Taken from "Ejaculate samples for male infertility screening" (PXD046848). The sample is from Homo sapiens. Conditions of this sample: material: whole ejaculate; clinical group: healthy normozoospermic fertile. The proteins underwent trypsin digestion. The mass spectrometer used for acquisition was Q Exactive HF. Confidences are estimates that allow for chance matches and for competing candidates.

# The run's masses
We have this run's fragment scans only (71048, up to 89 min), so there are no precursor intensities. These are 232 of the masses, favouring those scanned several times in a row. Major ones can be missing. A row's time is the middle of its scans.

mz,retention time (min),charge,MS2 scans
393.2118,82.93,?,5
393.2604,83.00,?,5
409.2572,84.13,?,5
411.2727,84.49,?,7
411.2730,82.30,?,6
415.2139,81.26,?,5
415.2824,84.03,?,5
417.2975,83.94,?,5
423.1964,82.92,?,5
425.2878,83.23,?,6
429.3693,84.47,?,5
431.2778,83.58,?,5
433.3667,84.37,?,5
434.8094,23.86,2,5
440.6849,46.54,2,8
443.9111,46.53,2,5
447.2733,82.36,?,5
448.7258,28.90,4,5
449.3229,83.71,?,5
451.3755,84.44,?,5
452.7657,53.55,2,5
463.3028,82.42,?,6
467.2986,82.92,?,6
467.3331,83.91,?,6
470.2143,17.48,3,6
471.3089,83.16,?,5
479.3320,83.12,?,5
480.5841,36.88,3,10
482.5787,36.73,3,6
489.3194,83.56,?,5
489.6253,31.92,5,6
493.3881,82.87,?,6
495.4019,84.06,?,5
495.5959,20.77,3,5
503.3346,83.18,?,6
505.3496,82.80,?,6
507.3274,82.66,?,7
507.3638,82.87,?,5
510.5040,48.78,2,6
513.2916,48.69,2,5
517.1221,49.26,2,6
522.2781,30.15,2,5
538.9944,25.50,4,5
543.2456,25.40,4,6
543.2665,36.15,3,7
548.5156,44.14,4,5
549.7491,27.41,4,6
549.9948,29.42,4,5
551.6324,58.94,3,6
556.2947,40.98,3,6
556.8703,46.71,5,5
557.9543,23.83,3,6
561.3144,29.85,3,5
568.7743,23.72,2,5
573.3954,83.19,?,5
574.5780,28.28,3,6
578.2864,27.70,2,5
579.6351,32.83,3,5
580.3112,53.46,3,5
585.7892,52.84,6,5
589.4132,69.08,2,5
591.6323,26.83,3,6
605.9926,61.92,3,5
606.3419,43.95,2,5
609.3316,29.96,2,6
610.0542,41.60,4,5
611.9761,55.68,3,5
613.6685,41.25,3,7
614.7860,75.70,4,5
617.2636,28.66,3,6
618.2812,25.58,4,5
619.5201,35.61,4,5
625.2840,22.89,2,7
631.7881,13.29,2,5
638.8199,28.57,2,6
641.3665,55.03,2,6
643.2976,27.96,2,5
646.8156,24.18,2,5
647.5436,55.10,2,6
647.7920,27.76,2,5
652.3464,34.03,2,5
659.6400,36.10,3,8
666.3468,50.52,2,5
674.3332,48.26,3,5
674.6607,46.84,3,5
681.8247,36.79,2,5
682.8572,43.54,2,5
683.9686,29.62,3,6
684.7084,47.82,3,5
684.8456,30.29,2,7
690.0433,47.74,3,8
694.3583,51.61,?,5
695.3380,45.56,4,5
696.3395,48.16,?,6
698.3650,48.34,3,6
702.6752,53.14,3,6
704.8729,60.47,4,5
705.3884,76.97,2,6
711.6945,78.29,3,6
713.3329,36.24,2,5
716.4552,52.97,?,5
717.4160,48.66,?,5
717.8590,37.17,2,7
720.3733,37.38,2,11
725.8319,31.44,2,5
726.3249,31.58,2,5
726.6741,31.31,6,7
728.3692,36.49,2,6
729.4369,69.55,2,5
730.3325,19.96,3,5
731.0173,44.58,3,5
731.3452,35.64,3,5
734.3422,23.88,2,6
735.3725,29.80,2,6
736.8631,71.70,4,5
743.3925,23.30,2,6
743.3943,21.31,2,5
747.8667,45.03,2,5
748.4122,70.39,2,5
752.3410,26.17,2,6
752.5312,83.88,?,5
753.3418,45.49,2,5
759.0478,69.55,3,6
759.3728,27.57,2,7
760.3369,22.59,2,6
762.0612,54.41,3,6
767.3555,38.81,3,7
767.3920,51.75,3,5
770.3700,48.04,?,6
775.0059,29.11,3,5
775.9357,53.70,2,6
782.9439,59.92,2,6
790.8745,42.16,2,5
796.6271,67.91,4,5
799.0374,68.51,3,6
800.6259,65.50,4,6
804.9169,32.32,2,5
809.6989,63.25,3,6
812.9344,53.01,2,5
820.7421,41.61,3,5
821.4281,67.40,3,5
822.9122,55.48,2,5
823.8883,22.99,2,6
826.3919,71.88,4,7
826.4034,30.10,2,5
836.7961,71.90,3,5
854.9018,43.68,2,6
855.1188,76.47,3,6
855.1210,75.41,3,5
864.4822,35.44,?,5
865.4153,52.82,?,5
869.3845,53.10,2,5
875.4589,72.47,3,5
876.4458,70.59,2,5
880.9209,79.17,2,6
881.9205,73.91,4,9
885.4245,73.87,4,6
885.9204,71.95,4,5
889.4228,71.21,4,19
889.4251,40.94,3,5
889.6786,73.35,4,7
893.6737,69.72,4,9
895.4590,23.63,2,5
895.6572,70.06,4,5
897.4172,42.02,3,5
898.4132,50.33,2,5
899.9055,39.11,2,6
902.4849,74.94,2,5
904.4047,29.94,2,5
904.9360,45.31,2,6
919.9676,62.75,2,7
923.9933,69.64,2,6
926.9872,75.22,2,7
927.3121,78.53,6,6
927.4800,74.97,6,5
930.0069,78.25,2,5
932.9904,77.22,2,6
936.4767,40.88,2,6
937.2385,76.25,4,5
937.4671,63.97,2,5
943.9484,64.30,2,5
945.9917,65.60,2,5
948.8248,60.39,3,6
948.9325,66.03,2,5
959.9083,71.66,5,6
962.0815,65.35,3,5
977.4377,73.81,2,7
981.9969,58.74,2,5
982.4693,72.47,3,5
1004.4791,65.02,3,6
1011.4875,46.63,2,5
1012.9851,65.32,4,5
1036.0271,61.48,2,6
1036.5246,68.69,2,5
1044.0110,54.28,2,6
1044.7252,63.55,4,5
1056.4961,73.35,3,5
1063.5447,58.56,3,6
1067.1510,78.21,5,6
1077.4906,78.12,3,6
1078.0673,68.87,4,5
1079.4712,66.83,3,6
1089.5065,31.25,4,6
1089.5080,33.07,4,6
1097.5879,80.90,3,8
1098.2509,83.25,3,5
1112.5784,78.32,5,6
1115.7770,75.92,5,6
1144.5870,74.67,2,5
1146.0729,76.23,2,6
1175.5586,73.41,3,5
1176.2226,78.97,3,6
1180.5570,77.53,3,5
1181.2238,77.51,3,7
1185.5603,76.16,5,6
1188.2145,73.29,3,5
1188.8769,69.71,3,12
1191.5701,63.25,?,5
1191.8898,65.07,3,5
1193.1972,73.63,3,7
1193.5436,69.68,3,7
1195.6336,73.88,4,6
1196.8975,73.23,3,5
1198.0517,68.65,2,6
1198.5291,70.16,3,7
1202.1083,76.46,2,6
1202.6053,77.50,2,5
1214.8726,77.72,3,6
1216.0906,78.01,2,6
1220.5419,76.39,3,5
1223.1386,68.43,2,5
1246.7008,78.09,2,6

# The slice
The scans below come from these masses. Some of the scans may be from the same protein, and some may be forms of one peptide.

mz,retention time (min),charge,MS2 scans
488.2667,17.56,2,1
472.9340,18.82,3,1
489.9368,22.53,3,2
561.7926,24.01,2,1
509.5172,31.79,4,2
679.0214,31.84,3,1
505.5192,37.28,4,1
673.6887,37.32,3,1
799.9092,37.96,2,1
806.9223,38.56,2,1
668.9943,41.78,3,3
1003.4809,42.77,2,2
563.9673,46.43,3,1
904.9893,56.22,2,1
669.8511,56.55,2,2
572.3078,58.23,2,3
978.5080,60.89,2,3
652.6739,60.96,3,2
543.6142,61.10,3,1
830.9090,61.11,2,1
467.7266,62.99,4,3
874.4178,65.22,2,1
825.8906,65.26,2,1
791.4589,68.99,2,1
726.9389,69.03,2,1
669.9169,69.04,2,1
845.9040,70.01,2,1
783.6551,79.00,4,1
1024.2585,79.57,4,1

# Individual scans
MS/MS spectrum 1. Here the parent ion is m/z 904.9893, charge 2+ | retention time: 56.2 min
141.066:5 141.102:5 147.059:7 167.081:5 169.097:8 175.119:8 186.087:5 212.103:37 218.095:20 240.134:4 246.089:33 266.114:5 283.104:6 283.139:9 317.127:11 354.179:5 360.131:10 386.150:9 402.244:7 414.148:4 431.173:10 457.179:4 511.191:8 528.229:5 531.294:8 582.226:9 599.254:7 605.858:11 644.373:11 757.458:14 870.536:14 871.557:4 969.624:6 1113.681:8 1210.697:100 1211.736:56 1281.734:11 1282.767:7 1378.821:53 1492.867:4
Top hit: AC[+71.0371]ANPAPGSVILLENLR (prob. 75%)
From: Phosphoglycerate kinase 2 (PGK2, P07205), if the peptide is right
Peaks accounted for:
| m/z | ion |
|---|---|
| 141.102 | internal PA-CO |
| 169.097 | internal PA |
| 175.119 | y1 |
| 186.087 | internal AN |
| 212.103 | internal NP |
| 218.095 | a2 |
| 246.089 | b2 |
| 283.139 | internal ANP |
| 317.127 | b3 |
| 354.179 | internal ANPA |
| 360.131 | internal C[+71.0371]AN |
| 402.244 | y3 |
| 414.148 | b4-NH3 |
| 431.173 | b4 |
| 511.191 | b5-NH3 |
| 528.229 | b5 |
| 531.294 | y4 |
| 582.226 | b6-NH3 |
| 599.254 | b6 |
| 605.858 | y11^2+ |
| 644.373 | y5 |
| 757.458 | y6 |
| 870.536 | y7 |
| 969.624 | y8 |
| 1113.681 | y10 |
| 1210.697 | y11 |
| 1281.734 | y12 |
| 1378.821 | y13 |
| 1492.867 | y14 |

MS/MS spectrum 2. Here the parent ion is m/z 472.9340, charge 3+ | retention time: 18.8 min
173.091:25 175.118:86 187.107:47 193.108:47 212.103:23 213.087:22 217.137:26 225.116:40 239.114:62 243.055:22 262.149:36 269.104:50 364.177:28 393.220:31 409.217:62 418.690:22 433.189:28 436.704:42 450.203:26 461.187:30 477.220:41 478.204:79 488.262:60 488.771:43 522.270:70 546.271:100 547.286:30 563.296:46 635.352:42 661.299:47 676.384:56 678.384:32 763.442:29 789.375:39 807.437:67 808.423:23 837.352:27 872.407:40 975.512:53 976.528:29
Top hit: IKAEPDKIEAFR (prob. 99%)
From: Phosphoglycerate kinase 2 (PGK2, P07205)
Peaks accounted for:
| m/z | ion |
|---|---|
| 175.118 | y1 |
| 393.220 | y3 |
| 488.262 | y8^2+ |
| 522.270 | y4 |
| 635.352 | y5 |
| 763.442 | y6 |
| 975.512 | y8 |

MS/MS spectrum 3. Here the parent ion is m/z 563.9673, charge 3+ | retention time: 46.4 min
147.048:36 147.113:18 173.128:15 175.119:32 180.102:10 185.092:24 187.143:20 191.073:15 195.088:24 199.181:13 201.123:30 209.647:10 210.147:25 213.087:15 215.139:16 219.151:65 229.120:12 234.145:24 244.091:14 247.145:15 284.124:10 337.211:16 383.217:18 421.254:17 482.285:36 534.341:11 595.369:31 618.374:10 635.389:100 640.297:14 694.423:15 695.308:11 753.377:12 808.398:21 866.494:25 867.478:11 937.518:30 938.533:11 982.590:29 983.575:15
Top hit: DPAQDLLAGDVIVHAR (prob. 99%)
From: UDP-GlcNAc:betaGal beta-1,3-N-acetylglucosaminyltransferase 9 (B3GNT9, Q6UX72)
Peaks accounted for:
| m/z | ion |
|---|---|
| 175.119 | y1 |
| 185.092 | a2 |
| 213.087 | b2 |
| 244.091 | internal AGD |
| 284.124 | b3 |
| 383.217 | y3 |
| 421.254 | internal IVHA |
| 482.285 | y4 |
| 595.369 | y5 |
| 640.297 | b6 |
| 694.423 | y6 |
| 753.377 | b7 |
| 866.494 | y8 |
| 937.518 | y9 |

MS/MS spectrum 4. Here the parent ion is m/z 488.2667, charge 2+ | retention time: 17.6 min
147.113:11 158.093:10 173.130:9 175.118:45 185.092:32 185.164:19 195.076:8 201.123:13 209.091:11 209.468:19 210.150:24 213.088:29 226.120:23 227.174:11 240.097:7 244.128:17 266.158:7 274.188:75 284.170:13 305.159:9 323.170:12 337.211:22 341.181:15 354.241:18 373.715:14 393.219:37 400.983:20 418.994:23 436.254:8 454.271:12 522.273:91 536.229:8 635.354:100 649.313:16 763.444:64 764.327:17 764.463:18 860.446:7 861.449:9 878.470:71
Compared with scan 2, the neutral mass is about 441.26 Da lighter. The peaks in common include that scan's y1, y3, y4, y5 and y6.
Top hit: PDKIEAFR (prob. 99%)
From: Phosphoglycerate kinase 2 (PGK2, P07205)
Peaks accounted for:
| m/z | ion |
|---|---|
| 158.093 | y1-NH3 |
| 175.118 | y1 |
| 185.092 | a2 |
| 195.076 | b2-H2O |
| 213.088 | b2 |
| 244.128 | internal DK |
| 305.159 | y2-NH3 |
| 323.170 | b3-H2O |
| 341.181 | b3 |
| 373.715 | y6-NH3^2+ |
| 393.219 | y3 |
| 436.254 | b4-H2O |
| 454.271 | b4 |
| 522.273 | y4 |
| 635.354 | y5 |
| 763.444 | y6 |
| 860.446 | y7-H2O |
| 861.449 | y7-NH3 |
| 878.470 | y7 |

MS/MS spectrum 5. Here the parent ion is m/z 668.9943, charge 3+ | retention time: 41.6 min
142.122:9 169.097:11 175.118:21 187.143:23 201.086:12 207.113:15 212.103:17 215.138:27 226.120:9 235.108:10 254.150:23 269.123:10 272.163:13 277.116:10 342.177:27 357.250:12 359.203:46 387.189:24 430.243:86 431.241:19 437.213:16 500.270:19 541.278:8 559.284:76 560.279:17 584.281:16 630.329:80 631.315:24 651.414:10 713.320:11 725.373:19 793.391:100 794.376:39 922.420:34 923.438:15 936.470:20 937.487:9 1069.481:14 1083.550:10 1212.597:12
Top hit: ITGLDPAGPNFEYAEAPSR (prob. 99%)
From: Lipoprotein lipase (LPL, P06858)
Peaks accounted for:
| m/z | ion |
|---|---|
| 169.097 | internal PA |
| 175.118 | y1 |
| 187.143 | a2 |
| 201.086 | internal AE |
| 207.113 | y4-NH3^2+ |
| 212.103 | internal PN |
| 215.138 | b2 |
| 226.120 | internal PAG |
| 235.108 | internal YA |
| 254.150 | b3-H2O |
| 269.123 | internal GPN |
| 272.163 | b3 |
| 277.116 | internal FE |
| 342.177 | y3-NH3 |
| 359.203 | y3 |
| 387.189 | internal TGLD |
| 430.243 | y4 |
| 437.213 | internal PAGPN |
| 500.270 | b5 |
| 541.278 | y5-H2O |
| 559.284 | y5 |
| 584.281 | internal PAGPNF |
| 630.329 | y6 |
| 725.373 | b8 |
| 793.391 | y7 |
| 922.420 | y8 |
| 936.470 | b10 |
| 1069.481 | y9 |
| 1083.550 | b11 |
| 1212.597 | b12 |

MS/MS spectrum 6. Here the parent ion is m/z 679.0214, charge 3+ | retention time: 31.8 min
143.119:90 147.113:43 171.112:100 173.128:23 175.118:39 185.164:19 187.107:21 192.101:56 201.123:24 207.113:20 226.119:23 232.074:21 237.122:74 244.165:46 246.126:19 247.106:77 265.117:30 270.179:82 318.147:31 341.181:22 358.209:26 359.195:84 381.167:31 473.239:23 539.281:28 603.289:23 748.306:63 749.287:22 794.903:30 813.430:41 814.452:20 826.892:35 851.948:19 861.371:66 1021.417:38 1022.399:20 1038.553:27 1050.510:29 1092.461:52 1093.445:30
Top hit: AVVLMSHLGRPDGVPM[+15.9949]PDK (prob. 70%); AVVLM[+15.9949]SHLGRPDGVPMPDK (prob. 20%)
The peaks do not settle the modification site.
From: Phosphoglycerate kinase 2 (PGK2, P07205)
Peaks accounted for (first sequence):
| m/z | ion |
|---|---|
| 143.119 | a2 |
| 147.113 | y1 |
| 171.112 | b2 |
| 270.179 | b3 |
| 341.181 | y3-H2O |
| 359.195 | y3 |
| 539.281 | y5-CH4SO |
| 603.289 | y5 |
| 826.892 | y15^2+ |

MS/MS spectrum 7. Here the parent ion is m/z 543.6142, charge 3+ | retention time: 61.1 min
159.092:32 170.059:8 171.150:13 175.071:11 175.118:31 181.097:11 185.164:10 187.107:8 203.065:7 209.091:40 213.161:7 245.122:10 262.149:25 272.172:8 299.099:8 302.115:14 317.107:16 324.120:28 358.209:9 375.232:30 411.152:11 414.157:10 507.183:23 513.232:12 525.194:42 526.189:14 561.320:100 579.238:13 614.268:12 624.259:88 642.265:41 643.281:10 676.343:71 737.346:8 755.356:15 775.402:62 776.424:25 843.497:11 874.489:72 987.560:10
Top hit: EPDSNVIVVDWLSR (prob. 99%)
From: Lipoprotein lipase (LPL, P06858)
Peaks accounted for:
| m/z | ion |
|---|---|
| 159.092 | immonium W |
| 175.071 | internal DS-CO |
| 175.118 | y1 |
| 185.164 | internal VI-CO |
| 203.065 | internal DS |
| 209.091 | b2-H2O |
| 213.161 | internal VI |
| 245.122 | y2-NH3 |
| 262.149 | y2 |
| 299.099 | internal DSN-H2O |
| 302.115 | internal DW |
| 317.107 | internal DSN |
| 324.120 | b3-H2O |
| 358.209 | y3-NH3 |
| 375.232 | y3 |
| 411.152 | b4-H2O |
| 513.232 | internal PDSNV |
| 525.194 | b5-H2O |
| 561.320 | y4 |
| 624.259 | b6-H2O |
| 642.265 | b6 |
| 676.343 | y5 |
| 737.346 | b7-H2O |
| 755.356 | b7 |
| 775.402 | y6 |
| 874.489 | y7 |
| 987.560 | y8 |

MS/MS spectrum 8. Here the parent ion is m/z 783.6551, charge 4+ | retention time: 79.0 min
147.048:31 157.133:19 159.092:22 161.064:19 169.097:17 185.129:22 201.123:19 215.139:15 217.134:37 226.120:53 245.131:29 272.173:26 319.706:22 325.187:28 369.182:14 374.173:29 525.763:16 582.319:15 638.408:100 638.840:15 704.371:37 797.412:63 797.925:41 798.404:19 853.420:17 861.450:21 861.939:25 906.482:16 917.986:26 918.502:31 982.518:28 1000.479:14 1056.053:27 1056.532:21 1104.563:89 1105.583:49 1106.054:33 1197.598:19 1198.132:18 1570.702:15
Top hit: LADNPQVSVPFELQWMLIHC[+57.0215]DPLRPR (prob. 99%)
From: Collagen alpha-1(IX) chain (COL9A1, P20849)
Peaks accounted for:
| m/z | ion |
|---|---|
| 157.133 | a2 |
| 159.092 | immonium W |
| 185.129 | b2 |
| 217.134 | internal PF-CO |
| 226.120 | internal PQ |
| 245.131 | internal PF |
| 272.173 | y2 |
| 319.706 | y5^2+ |
| 325.187 | internal PQV |
| 374.173 | internal PFE |
| 525.763 | y8^2+ |
| 582.319 | y9^2+ |
| 638.408 | y5 |
| 638.840 | y10^2+ |
| 704.371 | y11^2+ |
| 797.412 | y12^2+ |
| 861.450 | y13^2+ |
| 906.482 | b9-H2O |
| 917.986 | y14^2+ |
| 982.518 | y15^2+ |
| 1056.053 | y16^2+ |
| 1104.563 | y17^2+ |
| 1197.598 | y19^2+ |

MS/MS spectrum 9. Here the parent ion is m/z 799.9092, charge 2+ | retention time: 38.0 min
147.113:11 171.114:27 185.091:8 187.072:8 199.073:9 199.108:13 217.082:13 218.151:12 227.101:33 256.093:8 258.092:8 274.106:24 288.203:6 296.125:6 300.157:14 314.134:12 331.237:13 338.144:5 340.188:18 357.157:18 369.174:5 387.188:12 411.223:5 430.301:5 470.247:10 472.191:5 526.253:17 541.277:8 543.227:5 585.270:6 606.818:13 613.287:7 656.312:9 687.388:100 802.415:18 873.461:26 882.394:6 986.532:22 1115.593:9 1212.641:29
Top hit: LGESPELADPC[+57.0215]VLAK (prob. 99%)
From: Sperm acrosome developmental regulator (SPACDR, Q8IZ16)
Peaks accounted for:
| m/z | ion |
|---|---|
| 147.113 | y1 |
| 171.114 | b2 |
| 185.091 | internal SP |
| 187.072 | internal GE |
| 199.073 | internal ES-H2O |
| 217.082 | internal ES |
| 218.151 | y2 |
| 256.093 | internal GES-H2O |
| 258.092 | internal PC[+57.0215] |
| 274.106 | internal GES |
| 296.125 | internal ESP-H2O |
| 300.157 | b3 |
| 314.134 | internal ESP |
| 331.237 | y3 |
| 340.188 | internal PEL |
| 369.174 | b4-H2O |
| 387.188 | b4 |
| 411.223 | internal PELA |
| 430.301 | y4 |
| 470.247 | internal PC[+57.0215]VL |
| 472.191 | internal DPC[+57.0215]V |
| 526.253 | internal PELAD |
| 606.818 | y11^2+ |
| 613.287 | b6 |
| 687.388 | y6 |
| 802.415 | y7 |
| 873.461 | y8 |
| 986.532 | y9 |
| 1115.593 | y10 |
| 1212.641 | y11 |

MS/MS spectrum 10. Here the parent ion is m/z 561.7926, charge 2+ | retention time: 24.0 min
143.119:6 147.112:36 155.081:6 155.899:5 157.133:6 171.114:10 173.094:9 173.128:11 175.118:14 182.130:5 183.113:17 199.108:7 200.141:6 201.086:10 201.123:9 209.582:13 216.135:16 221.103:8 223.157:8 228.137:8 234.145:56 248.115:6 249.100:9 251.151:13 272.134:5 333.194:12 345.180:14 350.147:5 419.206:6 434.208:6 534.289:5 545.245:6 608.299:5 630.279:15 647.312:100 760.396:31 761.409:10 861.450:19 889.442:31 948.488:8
Top hit: RDFIDIESK (prob. 99%)
From: Lipoprotein lipase (LPL, P06858)
Peaks accounted for:
| m/z | ion |
|---|---|
| 147.112 | y1 |
| 216.135 | y2-H2O |
| 234.145 | y2 |
| 272.134 | b2 |
| 345.180 | y3-H2O |
| 419.206 | b3 |
| 630.279 | b5-NH3 |
| 647.312 | b5 |
| 760.396 | b6 |
| 861.450 | a7 |
| 889.442 | b7 |

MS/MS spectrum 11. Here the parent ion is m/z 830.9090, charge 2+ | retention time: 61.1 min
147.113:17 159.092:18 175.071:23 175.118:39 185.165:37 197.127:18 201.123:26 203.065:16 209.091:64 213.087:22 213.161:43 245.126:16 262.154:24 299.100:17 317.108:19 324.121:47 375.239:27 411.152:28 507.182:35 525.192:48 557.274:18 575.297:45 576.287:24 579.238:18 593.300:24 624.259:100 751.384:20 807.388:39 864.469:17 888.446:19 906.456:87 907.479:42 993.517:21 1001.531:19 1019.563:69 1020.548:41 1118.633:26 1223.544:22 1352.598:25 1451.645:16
Compared with scan 7, the neutral mass is about 31.98 Da heavier. Shared peaks include scan 7's y1, y2 and y3. Shifted by that mass: scan 7's y4 to 593.300, y6 to 807.388, y7 to 906.456, y8 to 1019.563.
Top hit: EPDSNVIVVDW[+31.9898]LSR (prob. 90%)
From: Lipoprotein lipase (LPL, P06858)
Peaks accounted for:
| m/z | ion |
|---|---|
| 159.092 | immonium W |
| 175.071 | internal DS-CO |
| 175.118 | y1 |
| 185.165 | internal VI-CO |
| 201.123 | internal LS |
| 203.065 | internal DS |
| 209.091 | b2-H2O |
| 213.087 | internal PD |
| 213.161 | internal VI |
| 245.126 | y2-NH3 |
| 262.154 | y2 |
| 299.100 | internal DSN-H2O |
| 317.108 | internal DSN |
| 324.121 | b3-H2O |
| 375.239 | y3 |
| 411.152 | b4-H2O |
| 525.192 | b5-H2O |
| 575.297 | y4-H2O |
| 576.287 | y4-NH3 |
| 593.300 | y4 |
| 624.259 | b6-H2O |
| 807.388 | y6 |
| 888.446 | y7-H2O |
| 906.456 | y7 |
| 1001.531 | y8-H2O |
| 1019.563 | y8 |
| 1118.633 | y9 |

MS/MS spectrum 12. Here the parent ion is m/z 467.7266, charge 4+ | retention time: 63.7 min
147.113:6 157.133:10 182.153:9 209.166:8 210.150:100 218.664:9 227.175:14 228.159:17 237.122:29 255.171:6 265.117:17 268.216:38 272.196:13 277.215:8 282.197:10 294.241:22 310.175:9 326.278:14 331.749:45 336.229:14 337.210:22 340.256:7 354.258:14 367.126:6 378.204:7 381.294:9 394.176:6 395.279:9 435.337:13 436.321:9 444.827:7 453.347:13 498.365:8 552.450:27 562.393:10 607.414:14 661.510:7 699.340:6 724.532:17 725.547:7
Top hit: no reliable match

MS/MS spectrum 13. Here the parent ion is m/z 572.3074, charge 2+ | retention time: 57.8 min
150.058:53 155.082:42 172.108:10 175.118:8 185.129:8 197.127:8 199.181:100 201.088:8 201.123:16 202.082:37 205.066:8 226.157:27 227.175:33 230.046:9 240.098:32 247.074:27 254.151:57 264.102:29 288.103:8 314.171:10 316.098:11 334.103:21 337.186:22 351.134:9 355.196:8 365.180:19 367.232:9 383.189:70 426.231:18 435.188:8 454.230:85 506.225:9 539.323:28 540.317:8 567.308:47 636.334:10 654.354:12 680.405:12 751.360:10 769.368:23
Top hit: ILPGVEALSNM (prob. 99%)
From: Phosphoglycerate kinase 2 (PGK2, P07205)
Peaks accounted for:
| m/z | ion |
|---|---|
| 150.058 | y1 |
| 199.181 | a2 |
| 227.175 | b2 |
| 247.074 | y2-NH3 |
| 254.151 | internal PGV |
| 264.102 | y2 |
| 314.171 | internal EAL |
| 334.103 | y3-NH3 |
| 351.134 | y3 |
| 367.232 | internal LPGV |
| 454.230 | internal PGVEA |
| 680.405 | b7 |

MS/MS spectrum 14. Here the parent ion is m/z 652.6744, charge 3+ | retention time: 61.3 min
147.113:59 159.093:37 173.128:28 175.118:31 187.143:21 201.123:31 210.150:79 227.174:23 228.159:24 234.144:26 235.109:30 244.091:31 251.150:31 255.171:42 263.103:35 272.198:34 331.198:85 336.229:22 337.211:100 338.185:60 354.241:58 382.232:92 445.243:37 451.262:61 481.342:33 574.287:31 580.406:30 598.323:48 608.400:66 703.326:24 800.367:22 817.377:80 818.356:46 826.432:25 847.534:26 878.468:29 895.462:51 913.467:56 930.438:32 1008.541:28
Top hit: SIHLFIDSLLNEENPSK (prob. 99%)
From: Lipoprotein lipase (LPL, P06858)
Peaks accounted for:
| m/z | ion |
|---|---|
| 147.113 | y1 |
| 173.128 | a2 |
| 201.123 | b2 |
| 227.174 | internal LL |
| 234.144 | y2 |
| 244.091 | internal NE |
| 251.150 | internal IH |
| 331.198 | y3 |
| 338.185 | b3 |
| 445.243 | y4 |
| 451.262 | b4 |
| 574.287 | y5 |
| 598.323 | b5 |
| 703.326 | y6 |
| 817.377 | y7 |
| 826.432 | b7 |
| 895.462 | b8-H2O |
| 913.467 | b8 |
| 930.438 | y8 |
| 1008.541 | b9-H2O |

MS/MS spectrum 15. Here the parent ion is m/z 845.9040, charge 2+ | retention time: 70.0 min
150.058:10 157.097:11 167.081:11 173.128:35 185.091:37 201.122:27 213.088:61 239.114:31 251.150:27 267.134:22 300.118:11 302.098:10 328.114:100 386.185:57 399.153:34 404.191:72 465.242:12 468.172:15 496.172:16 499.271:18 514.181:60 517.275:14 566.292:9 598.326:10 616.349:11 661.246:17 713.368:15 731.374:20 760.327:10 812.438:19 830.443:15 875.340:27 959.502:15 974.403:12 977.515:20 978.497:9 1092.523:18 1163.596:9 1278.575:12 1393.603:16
Top hit: LSPDDADFVDVLHTF (prob. 99%)
From: Lipoprotein lipase (LPL, P06858)
Peaks accounted for:
| m/z | ion |
|---|---|
| 157.097 | internal SP-CO |
| 167.081 | internal SP-H2O |
| 173.128 | a2 |
| 185.091 | internal SP |
| 201.122 | b2 |
| 213.088 | internal PD |
| 239.114 | internal HT |
| 251.150 | internal LH |
| 267.134 | y2 |
| 300.118 | internal SPD |
| 302.098 | internal DDA |
| 328.114 | internal PDD |
| 386.185 | y3-H2O |
| 399.153 | internal PDDA |
| 404.191 | y3 |
| 465.242 | internal DVLH |
| 499.271 | y4-H2O |
| 514.181 | internal PDDAD |
| 517.275 | y4 |
| 598.326 | y5-H2O |
| 616.349 | y5 |
| 661.246 | internal PDDADF |
| 713.368 | y6-H2O |
| 731.374 | y6 |
| 812.438 | y7-H2O |
| 830.443 | y7 |
| 959.502 | y8-H2O |
| 977.515 | y8 |
| 1092.523 | y9 |
| 1163.596 | y10 |
| 1278.575 | y11 |
| 1393.603 | y12 |

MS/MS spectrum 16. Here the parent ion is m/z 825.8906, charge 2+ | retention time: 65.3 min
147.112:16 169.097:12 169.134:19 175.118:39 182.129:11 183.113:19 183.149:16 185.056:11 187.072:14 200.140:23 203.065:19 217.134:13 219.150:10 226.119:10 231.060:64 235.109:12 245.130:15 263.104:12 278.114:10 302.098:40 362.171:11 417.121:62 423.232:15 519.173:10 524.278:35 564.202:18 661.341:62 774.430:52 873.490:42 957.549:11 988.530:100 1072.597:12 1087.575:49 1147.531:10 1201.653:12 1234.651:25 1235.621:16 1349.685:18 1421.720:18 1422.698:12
Top hit: DDADFVDVLHTFTR (prob. 99%)
From: Lipoprotein lipase (LPL, P06858)
Peaks accounted for:
| m/z | ion |
|---|---|
| 175.118 | y1 |
| 187.072 | internal DA |
| 203.065 | a2 |
| 231.060 | b2 |
| 235.109 | internal DF-CO |
| 263.104 | internal DF |
| 302.098 | b3 |
| 362.171 | internal DFV |
| 417.121 | b4 |
| 423.232 | y3 |
| 524.278 | y4 |
| 564.202 | b5 |
| 661.341 | y5 |
| 774.430 | y6 |
| 873.490 | y7 |
| 988.530 | y8 |
| 1087.575 | y9 |
| 1234.651 | y10 |
| 1349.685 | y11 |

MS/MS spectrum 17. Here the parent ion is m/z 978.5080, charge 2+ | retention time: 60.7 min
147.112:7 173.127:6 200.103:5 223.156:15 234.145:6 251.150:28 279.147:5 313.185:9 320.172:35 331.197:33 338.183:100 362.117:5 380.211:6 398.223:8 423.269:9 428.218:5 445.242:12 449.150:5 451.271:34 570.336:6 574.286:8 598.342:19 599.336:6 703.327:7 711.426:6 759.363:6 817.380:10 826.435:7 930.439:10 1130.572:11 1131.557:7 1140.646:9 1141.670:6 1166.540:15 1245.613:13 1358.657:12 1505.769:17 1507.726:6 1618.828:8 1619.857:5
The same neutral mass as scan 14, in a different charge state. Recurring here: that scan's y1, y2, y3, y4, y5, y6, y7 and y8.
Top hit: SIHLFIDSLLNEENPSK (prob. 99%)
From: Lipoprotein lipase (LPL, P06858)
Peaks accounted for:
| m/z | ion |
|---|---|
| 147.112 | y1 |
| 173.127 | a2 |
| 223.156 | internal IH-CO |
| 234.145 | y2 |
| 251.150 | internal IH |
| 313.185 | y3-H2O |
| 320.172 | b3-H2O |
| 331.197 | y3 |
| 338.183 | b3 |
| 398.223 | internal HLF |
| 423.269 | a4 |
| 428.218 | y4-NH3 |
| 445.242 | y4 |
| 451.271 | b4 |
| 570.336 | b10^2+ |
| 574.286 | y5 |
| 598.342 | b5 |
| 703.327 | y6 |
| 711.426 | b6 |
| 817.380 | y7 |
| 826.435 | b7 |
| 930.439 | y8 |
| 1130.572 | y10 |
| 1245.613 | y11 |
| 1358.657 | y12 |
| 1505.769 | y13 |
| 1618.828 | y14 |

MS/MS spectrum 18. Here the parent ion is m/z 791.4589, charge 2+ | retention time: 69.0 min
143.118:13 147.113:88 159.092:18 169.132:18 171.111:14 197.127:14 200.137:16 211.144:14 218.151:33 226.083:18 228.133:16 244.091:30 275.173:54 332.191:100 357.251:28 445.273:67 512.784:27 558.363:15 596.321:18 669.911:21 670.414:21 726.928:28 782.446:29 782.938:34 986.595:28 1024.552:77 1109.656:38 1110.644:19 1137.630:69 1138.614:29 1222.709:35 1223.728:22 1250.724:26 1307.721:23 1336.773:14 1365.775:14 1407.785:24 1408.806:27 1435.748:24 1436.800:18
Top hit: ENPVRPFLAILGGAK (prob. 99%)
From: Phosphoglycerate kinase 2 (PGK2, P07205)
Peaks accounted for:
| m/z | ion |
|---|---|
| 143.118 | internal LG-CO |
| 147.113 | y1 |
| 169.132 | internal PV-CO |
| 171.111 | internal LG |
| 197.127 | internal PV |
| 200.137 | y2-H2O |
| 218.151 | y2 |
| 226.083 | b2-H2O |
| 228.133 | internal LGG |
| 244.091 | b2 |
| 275.173 | y3 |
| 332.191 | y4 |
| 445.273 | y5 |
| 512.784 | b9^2+ |
| 558.363 | y6 |
| 596.321 | b5 |
| 669.911 | y13^2+ |
| 670.414 | y13^2+ iso1 |
| 726.928 | y14^2+ |
| 782.446 | precursor-H2O^2+ |
| 782.938 | precursor-NH3^2+ |
| 986.595 | y10 |
| 1024.552 | b9 |
| 1137.630 | b10 |
| 1250.724 | b11 |
| 1307.721 | b12 |

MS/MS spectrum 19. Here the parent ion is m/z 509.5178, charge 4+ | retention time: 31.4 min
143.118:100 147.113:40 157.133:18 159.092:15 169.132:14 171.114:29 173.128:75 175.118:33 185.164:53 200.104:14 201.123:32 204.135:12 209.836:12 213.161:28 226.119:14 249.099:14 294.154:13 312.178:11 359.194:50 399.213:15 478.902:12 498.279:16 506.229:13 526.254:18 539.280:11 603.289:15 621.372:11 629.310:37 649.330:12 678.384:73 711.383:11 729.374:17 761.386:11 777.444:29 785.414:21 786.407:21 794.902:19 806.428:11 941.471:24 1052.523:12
Top hit: AVVLMSHLGRPDGVPM[+15.9949]PDK (prob. 90%)
From: Phosphoglycerate kinase 2 (PGK2, P07205)
Peaks accounted for:
| m/z | ion |
|---|---|
| 143.118 | a2 |
| 147.113 | y1 |
| 171.114 | b2 |
| 359.194 | y3 |
| 478.902 | y13^3+ |
| 506.229 | y4 |
| 539.280 | y5-CH4SO |
| 603.289 | y5 |
| 649.330 | y12^2+ |
| 761.386 | y14^2+ |

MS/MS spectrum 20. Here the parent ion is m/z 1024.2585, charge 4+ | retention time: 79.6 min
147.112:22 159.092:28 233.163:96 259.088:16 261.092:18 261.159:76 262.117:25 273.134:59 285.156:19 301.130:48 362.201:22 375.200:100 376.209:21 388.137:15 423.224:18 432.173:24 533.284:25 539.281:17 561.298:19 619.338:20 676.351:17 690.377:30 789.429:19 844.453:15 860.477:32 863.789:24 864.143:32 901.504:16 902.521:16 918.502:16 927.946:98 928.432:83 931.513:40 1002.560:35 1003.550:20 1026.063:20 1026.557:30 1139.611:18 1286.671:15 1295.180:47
Top hit: FINWMEEEFNYPLDNVHLLGYSLGAHAAGIAGSLTNK picked at isotope +2 (prob. 85%); FINWMEEEFN[+0.9840]YPLDNVHLLGYSLGAHAAGIAGSLTNK picked at isotope +1 (prob. 5%)
A deamidated peptide is hard to tell from a heavier isotope of the unmodified one.
From: Lipoprotein lipase (LPL, P06858)
Peaks accounted for (first sequence):
| m/z | ion |
|---|---|
| 147.112 | y1 |
| 159.092 | immonium W |
| 233.163 | a2 |
| 261.159 | b2 |
| 262.117 | internal FN |
| 273.134 | internal NW-CO |
| 301.130 | internal NW |
| 362.201 | y3 |
| 375.200 | b3 |
| 423.224 | y14^3+ |
| 539.281 | internal PLDNV |
| 561.298 | y12-H2O^2+ |
| 619.338 | y6 |
| 690.377 | y7 |
| 844.453 | y18^2+ |
| 860.477 | y9 |
| 863.789 | y26^3+ |
| 931.513 | y10 |
| 1002.560 | y11 |
| 1026.063 | y21^2+ |
| 1026.557 | y21^2+ iso1 |
| 1139.611 | y12 |
| 1286.671 | y26-NH3^2+ |
| 1295.180 | y26^2+ |

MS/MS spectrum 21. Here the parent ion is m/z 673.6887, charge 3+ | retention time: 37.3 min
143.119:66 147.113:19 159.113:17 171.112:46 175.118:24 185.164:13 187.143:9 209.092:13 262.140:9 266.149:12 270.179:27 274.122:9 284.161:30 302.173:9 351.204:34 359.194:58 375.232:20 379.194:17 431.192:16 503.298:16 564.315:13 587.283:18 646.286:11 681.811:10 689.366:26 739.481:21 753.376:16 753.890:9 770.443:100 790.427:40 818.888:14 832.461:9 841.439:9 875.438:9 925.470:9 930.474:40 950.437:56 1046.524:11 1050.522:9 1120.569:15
Compared with scan 19, the neutral mass is about 16.00 Da lighter. Shared peaks include scan 19's b2, y1 and y3. Shifted by that mass, divided by the ion's charge: that scan's y5 to 587.283, y14^2+ to 753.376.
Top hit: AVVLMSHLGRPDGVPMPDK (prob. 90%)
From: Phosphoglycerate kinase 2 (PGK2, P07205)
Peaks accounted for:
| m/z | ion |
|---|---|
| 143.119 | a2 |
| 147.113 | y1 |
| 171.112 | b2 |
| 262.140 | y2 |
| 270.179 | b3 |
| 359.194 | y3 |
| 587.283 | y5 |
| 753.376 | y14^2+ |
| 818.888 | y15^2+ |
| 875.438 | y16^2+ |

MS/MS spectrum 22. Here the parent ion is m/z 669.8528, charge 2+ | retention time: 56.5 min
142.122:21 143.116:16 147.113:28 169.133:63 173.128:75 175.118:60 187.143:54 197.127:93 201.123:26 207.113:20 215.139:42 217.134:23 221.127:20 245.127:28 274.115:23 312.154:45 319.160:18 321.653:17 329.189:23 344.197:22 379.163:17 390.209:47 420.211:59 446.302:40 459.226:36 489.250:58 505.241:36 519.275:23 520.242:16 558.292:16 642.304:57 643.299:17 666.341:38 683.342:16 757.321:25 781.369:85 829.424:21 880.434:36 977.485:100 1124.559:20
Top hit: ITFPVDFVTGDK (prob. 99%)
From: Phosphoglycerate kinase 2 (PGK2, P07205)
Peaks accounted for:
| m/z | ion |
|---|---|
| 147.113 | y1 |
| 173.128 | internal VT-CO |
| 187.143 | a2 |
| 197.127 | b2-H2O |
| 201.123 | internal VT |
| 215.139 | b2 |
| 217.134 | internal FP-CO |
| 245.127 | internal FP |
| 312.154 | internal PVD |
| 319.160 | y3 |
| 344.197 | b3-H2O |
| 420.211 | y4 |
| 459.226 | internal FPVD |
| 489.250 | y9^2+ |
| 519.275 | y5 |
| 558.292 | internal PVDFV |
| 666.341 | y6 |
| 781.369 | y7 |
| 880.434 | y8 |
| 977.485 | y9 |
| 1124.559 | y10 |

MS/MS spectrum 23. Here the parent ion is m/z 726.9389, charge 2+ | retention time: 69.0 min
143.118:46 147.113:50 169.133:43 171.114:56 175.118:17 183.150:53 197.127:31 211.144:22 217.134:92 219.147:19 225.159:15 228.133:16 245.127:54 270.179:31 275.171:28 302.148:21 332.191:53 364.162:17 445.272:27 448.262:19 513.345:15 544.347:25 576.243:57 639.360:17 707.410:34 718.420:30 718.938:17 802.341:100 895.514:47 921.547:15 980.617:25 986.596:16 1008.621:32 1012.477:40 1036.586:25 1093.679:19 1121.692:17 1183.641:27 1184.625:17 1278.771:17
Against scan 18, the neutral mass is about 129.04 Da lighter. Shared peaks include that scan's y1, y3, y4, y5 and y10. Moved by the same mass, divided by the ion's charge: that scan's b9 to 895.514 (b8 here), b9^2+ to 448.262 (b8^2+ here), b11 to 1121.692 (b10 here).
Top hit: NPVRPFLAILGGAK (prob. 85%)
From: Phosphoglycerate kinase 2 (PGK2, P07205)
Peaks accounted for:
| m/z | ion |
|---|---|
| 147.113 | y1 |
| 228.133 | internal LGG |
| 275.171 | y3 |
| 332.191 | y4 |
| 445.272 | y5 |
| 448.262 | b8^2+ |
| 718.420 | precursor-NH3^2+ |
| 895.514 | b8 |
| 986.596 | y10 |
| 1093.679 | a10 |
| 1121.692 | b10 |

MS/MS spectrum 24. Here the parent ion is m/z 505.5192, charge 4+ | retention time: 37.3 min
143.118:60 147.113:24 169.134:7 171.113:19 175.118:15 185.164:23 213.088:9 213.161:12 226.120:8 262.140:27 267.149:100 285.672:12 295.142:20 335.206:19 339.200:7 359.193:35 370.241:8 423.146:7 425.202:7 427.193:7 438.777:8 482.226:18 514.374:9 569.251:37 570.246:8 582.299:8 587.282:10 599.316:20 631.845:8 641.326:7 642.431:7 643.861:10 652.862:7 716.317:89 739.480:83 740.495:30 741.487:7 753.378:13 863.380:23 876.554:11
The same neutral mass as scan 21, in a different charge state and at about the same time. Shared peaks include that scan's b2, y1, y2, y3, y5 and y14^2+.
Top hit: AVVLMSHLGRPDGVPMPDK (prob. 90%)
From: Phosphoglycerate kinase 2 (PGK2, P07205)
Peaks accounted for:
| m/z | ion |
|---|---|
| 143.118 | a2 |
| 147.113 | y1 |
| 171.113 | b2 |
| 262.140 | y2 |
| 359.193 | y3 |
| 587.282 | y5 |
| 641.326 | y12^2+ |
| 753.378 | y14^2+ |

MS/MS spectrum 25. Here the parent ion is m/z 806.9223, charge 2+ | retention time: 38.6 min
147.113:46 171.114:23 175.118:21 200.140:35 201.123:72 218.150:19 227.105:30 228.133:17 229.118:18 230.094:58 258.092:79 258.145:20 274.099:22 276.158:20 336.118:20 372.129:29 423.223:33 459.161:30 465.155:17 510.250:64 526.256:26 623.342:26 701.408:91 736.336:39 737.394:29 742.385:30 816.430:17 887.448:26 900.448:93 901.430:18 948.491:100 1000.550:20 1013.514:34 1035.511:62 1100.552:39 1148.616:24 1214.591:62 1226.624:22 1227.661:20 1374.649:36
Against scan 9, this peptide measures about 14.03 Da heavier. Recurring here: scan 9's b2, y1 and y2. Shifted by that mass: scan 9's y6 to 701.408, y7 to 816.430, y9 to 1000.550.
Top hit: LGESPELADPC[+71.0371]VLAK (prob. 70%)
From: Sperm acrosome developmental regulator (SPACDR, Q8IZ16), if the peptide is right
Peaks accounted for:
| m/z | ion |
|---|---|
| 147.113 | y1 |
| 171.114 | b2 |
| 200.140 | y2-H2O |
| 201.123 | y2-NH3 |
| 218.150 | y2 |
| 701.408 | y6 |
| 816.430 | y7 |
| 887.448 | y8 |
| 1000.550 | y9 |
| 1226.624 | y11 |

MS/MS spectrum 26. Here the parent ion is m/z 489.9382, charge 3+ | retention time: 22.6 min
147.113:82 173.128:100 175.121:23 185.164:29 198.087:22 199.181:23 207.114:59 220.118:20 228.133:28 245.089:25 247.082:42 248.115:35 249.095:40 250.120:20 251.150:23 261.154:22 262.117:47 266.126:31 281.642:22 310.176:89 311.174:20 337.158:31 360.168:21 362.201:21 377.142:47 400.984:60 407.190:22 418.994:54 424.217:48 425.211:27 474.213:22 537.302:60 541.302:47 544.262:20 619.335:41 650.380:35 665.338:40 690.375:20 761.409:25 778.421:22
Top hit: SLGAHAAGIAGSLTNK (prob. 70%)
From: Lipoprotein lipase (LPL, P06858), if the peptide is right
Peaks accounted for:
| m/z | ion |
|---|---|
| 147.113 | y1 |
| 173.128 | a2 |
| 261.154 | y2 |
| 266.126 | internal GAH |
| 310.176 | y6^2+ |
| 311.174 | b4-H2O |
| 337.158 | internal GAHA |
| 362.201 | y3 |
| 619.335 | y6 |
| 665.338 | b8 |
| 690.375 | y7 |
| 778.421 | b9 |

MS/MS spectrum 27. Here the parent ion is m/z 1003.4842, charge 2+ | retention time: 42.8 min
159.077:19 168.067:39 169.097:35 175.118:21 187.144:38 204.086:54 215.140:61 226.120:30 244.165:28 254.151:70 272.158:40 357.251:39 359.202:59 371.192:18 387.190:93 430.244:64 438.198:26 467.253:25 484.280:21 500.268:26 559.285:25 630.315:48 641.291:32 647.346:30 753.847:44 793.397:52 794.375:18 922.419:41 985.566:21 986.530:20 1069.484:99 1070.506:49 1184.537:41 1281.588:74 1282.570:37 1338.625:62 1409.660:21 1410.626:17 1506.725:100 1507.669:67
Compared with scan 5, this peptide measures about 0.99 Da heavier. The peaks in common include that scan's y1, y3, y4, y5, y6, y7, y8 and y9.
Top hit: ITGLDPAGPN[+0.9840]FEYAEAPSR (prob. 98%)
From: Lipoprotein lipase (LPL, P06858)
Peaks accounted for:
| m/z | ion |
|---|---|
| 159.077 | internal TG |
| 169.097 | internal PA |
| 175.118 | y1 |
| 187.144 | a2 |
| 215.140 | b2 |
| 226.120 | internal PAG |
| 244.165 | a3 |
| 254.151 | b3-H2O |
| 272.158 | b3 |
| 359.202 | y3 |
| 387.190 | internal TGLD |
| 430.244 | y4 |
| 438.198 | internal PAGPN[+0.9840] |
| 500.268 | b5 |
| 559.285 | y5 |
| 630.315 | y6 |
| 641.291 | y11^2+ |
| 753.847 | y14^2+ |
| 793.397 | y7 |
| 922.419 | y8 |
| 1069.484 | y9 |
| 1184.537 | y10 |
| 1281.588 | y11 |
| 1409.660 | y13 |

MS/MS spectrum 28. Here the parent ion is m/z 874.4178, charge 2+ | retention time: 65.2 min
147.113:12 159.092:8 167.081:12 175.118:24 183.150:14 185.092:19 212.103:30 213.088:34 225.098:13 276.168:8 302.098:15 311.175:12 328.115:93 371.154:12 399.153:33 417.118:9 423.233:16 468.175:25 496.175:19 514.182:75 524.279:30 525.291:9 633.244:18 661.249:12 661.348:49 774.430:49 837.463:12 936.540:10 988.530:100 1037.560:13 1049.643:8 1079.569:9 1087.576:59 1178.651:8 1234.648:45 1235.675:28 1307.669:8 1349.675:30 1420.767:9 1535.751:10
Compared with scan 16, the neutral mass is about 97.05 Da heavier. Recurring here: that scan's y3, y4, y5, y6, y8, y9, y10 and y11. Moved by the same mass: scan 16's b2 to 328.115 (b3 here), b3 to 399.153 (b4 here), b4 to 514.182 (b5 here), b5 to 661.249 (b6 here).
Top hit: PDDADFVDVLHTFTR (prob. 99%)
From: Lipoprotein lipase (LPL, P06858)
Peaks accounted for:
| m/z | ion |
|---|---|
| 175.118 | y1 |
| 185.092 | a2 |
| 213.088 | b2 |
| 276.168 | y2 |
| 302.098 | internal DDA |
| 328.115 | b3 |
| 371.154 | a4 |
| 399.153 | b4 |
| 423.233 | y3 |
| 496.175 | b5-H2O |
| 514.182 | b5 |
| 524.279 | y4 |
| 661.249 | b6 |
| 661.348 | y5 |
| 774.430 | y6 |
| 988.530 | y8 |
| 1087.576 | y9 |
| 1234.648 | y10 |
| 1349.675 | y11 |
| 1535.751 | y13 |

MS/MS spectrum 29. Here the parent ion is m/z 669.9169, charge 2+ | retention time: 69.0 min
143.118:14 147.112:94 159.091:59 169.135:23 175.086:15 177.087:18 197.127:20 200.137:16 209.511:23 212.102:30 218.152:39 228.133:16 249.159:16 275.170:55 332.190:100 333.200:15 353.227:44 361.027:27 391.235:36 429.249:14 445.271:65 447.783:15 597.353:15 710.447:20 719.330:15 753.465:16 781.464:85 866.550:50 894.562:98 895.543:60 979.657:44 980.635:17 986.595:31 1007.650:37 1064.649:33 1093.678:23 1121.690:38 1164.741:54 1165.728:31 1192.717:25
Relative to scan 23, this peptide measures about 114.04 Da lighter. The peaks in common include that scan's y1, y3, y4, y5 and y10. Shifted by that mass, divided by the ion's charge: that scan's b8 to 781.464 (b7 here), b8^2+ to 391.235 (b7^2+ here), b10 to 1007.650 (b9 here).
Top hit: PVRPFLAILGGAK (prob. 99%)
From: Phosphoglycerate kinase 2 (PGK2, P07205)
Peaks accounted for:
| m/z | ion |
|---|---|
| 147.112 | y1 |
| 169.135 | a2 |
| 197.127 | b2 |
| 200.137 | y2-H2O |
| 218.152 | y2 |
| 228.133 | internal LGG |
| 275.170 | y3 |
| 332.190 | y4 |
| 353.227 | b3 |
| 391.235 | b7^2+ |
| 429.249 | internal PFLA |
| 445.271 | y5 |
| 447.783 | b8^2+ |
| 597.353 | b5 |
| 710.447 | b6 |
| 781.464 | b7 |
| 894.562 | b8 |
| 986.595 | y10 |
| 1007.650 | b9 |
| 1064.649 | b10 |
| 1093.678 | a11 |
| 1121.690 | b11 |
| 1192.717 | b12 |

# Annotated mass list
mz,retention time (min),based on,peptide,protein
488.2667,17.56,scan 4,PDKIEAFR,PGK2
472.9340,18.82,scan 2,IKAEPDKIEAFR,PGK2
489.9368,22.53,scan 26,SLGAHAAGIAGSLTNK (uncertain),"LPL, if the peptide is right"
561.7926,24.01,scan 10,RDFIDIESK,LPL
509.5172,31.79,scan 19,AVVLMSHLGRPDGVPM[+15.9949]PDK,PGK2
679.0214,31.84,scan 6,AVVLMSHLGRPDGVPM[+15.9949]PDK (site uncertain),PGK2
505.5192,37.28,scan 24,AVVLMSHLGRPDGVPMPDK,PGK2
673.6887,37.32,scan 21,AVVLMSHLGRPDGVPMPDK,PGK2
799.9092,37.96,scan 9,LGESPELADPC[+57.0215]VLAK,SPACDR
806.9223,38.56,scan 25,LGESPELADPC[+71.0371]VLAK (uncertain),"SPACDR, if the peptide is right"
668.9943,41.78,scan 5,ITGLDPAGPNFEYAEAPSR,LPL
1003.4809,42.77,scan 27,ITGLDPAGPN[+0.9840]FEYAEAPSR,LPL
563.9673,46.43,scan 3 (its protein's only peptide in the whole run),DPAQDLLAGDVIVHAR,B3GNT9 (rests on one peptide)
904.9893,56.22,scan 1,AC[+71.0371]ANPAPGSVILLENLR (uncertain),"PGK2, if the peptide is right"
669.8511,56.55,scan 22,ITFPVDFVTGDK,PGK2
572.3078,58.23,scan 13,ILPGVEALSNM,PGK2
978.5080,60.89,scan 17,SIHLFIDSLLNEENPSK,LPL
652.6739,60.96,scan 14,SIHLFIDSLLNEENPSK,LPL
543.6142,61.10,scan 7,EPDSNVIVVDWLSR,LPL
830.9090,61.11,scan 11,EPDSNVIVVDW[+31.9898]LSR,LPL
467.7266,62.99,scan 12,unknown,-
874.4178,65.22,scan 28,PDDADFVDVLHTFTR,LPL
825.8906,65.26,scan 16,DDADFVDVLHTFTR,LPL
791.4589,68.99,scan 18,ENPVRPFLAILGGAK,PGK2
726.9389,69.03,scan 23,NPVRPFLAILGGAK,PGK2
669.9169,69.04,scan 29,PVRPFLAILGGAK,PGK2
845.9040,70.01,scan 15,LSPDDADFVDVLHTF,LPL
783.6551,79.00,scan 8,LADNPQVSVPFELQWMLIHC[+57.0215]DPLRPR,COL9A1
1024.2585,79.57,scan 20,FINWMEEEFNYPLDNVHLLGYSLGAHAAGIAGSLTNK picked at isotope +2,LPL

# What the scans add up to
- Scans 2, 4, 6, 13, 18, 19, 21, 22, 23, 24 and 29: 8 peptides of Phosphoglycerate kinase 2 (PGK2, P07205). These scans cover residues 57-75, 140-151, 202-216, 280-291 and 407-417 of its 417 residues. Scan 1 may belong here too.
- Scans 5, 7, 10, 11, 14, 15, 16, 17, 20, 27 and 28: 8 peptides of Lipoprotein lipase (LPL, P06858). These scans cover residues 32-40, 103-116, 138-174, 179-214 and 271-287 of its 475 residues. Scan 26 may belong here too.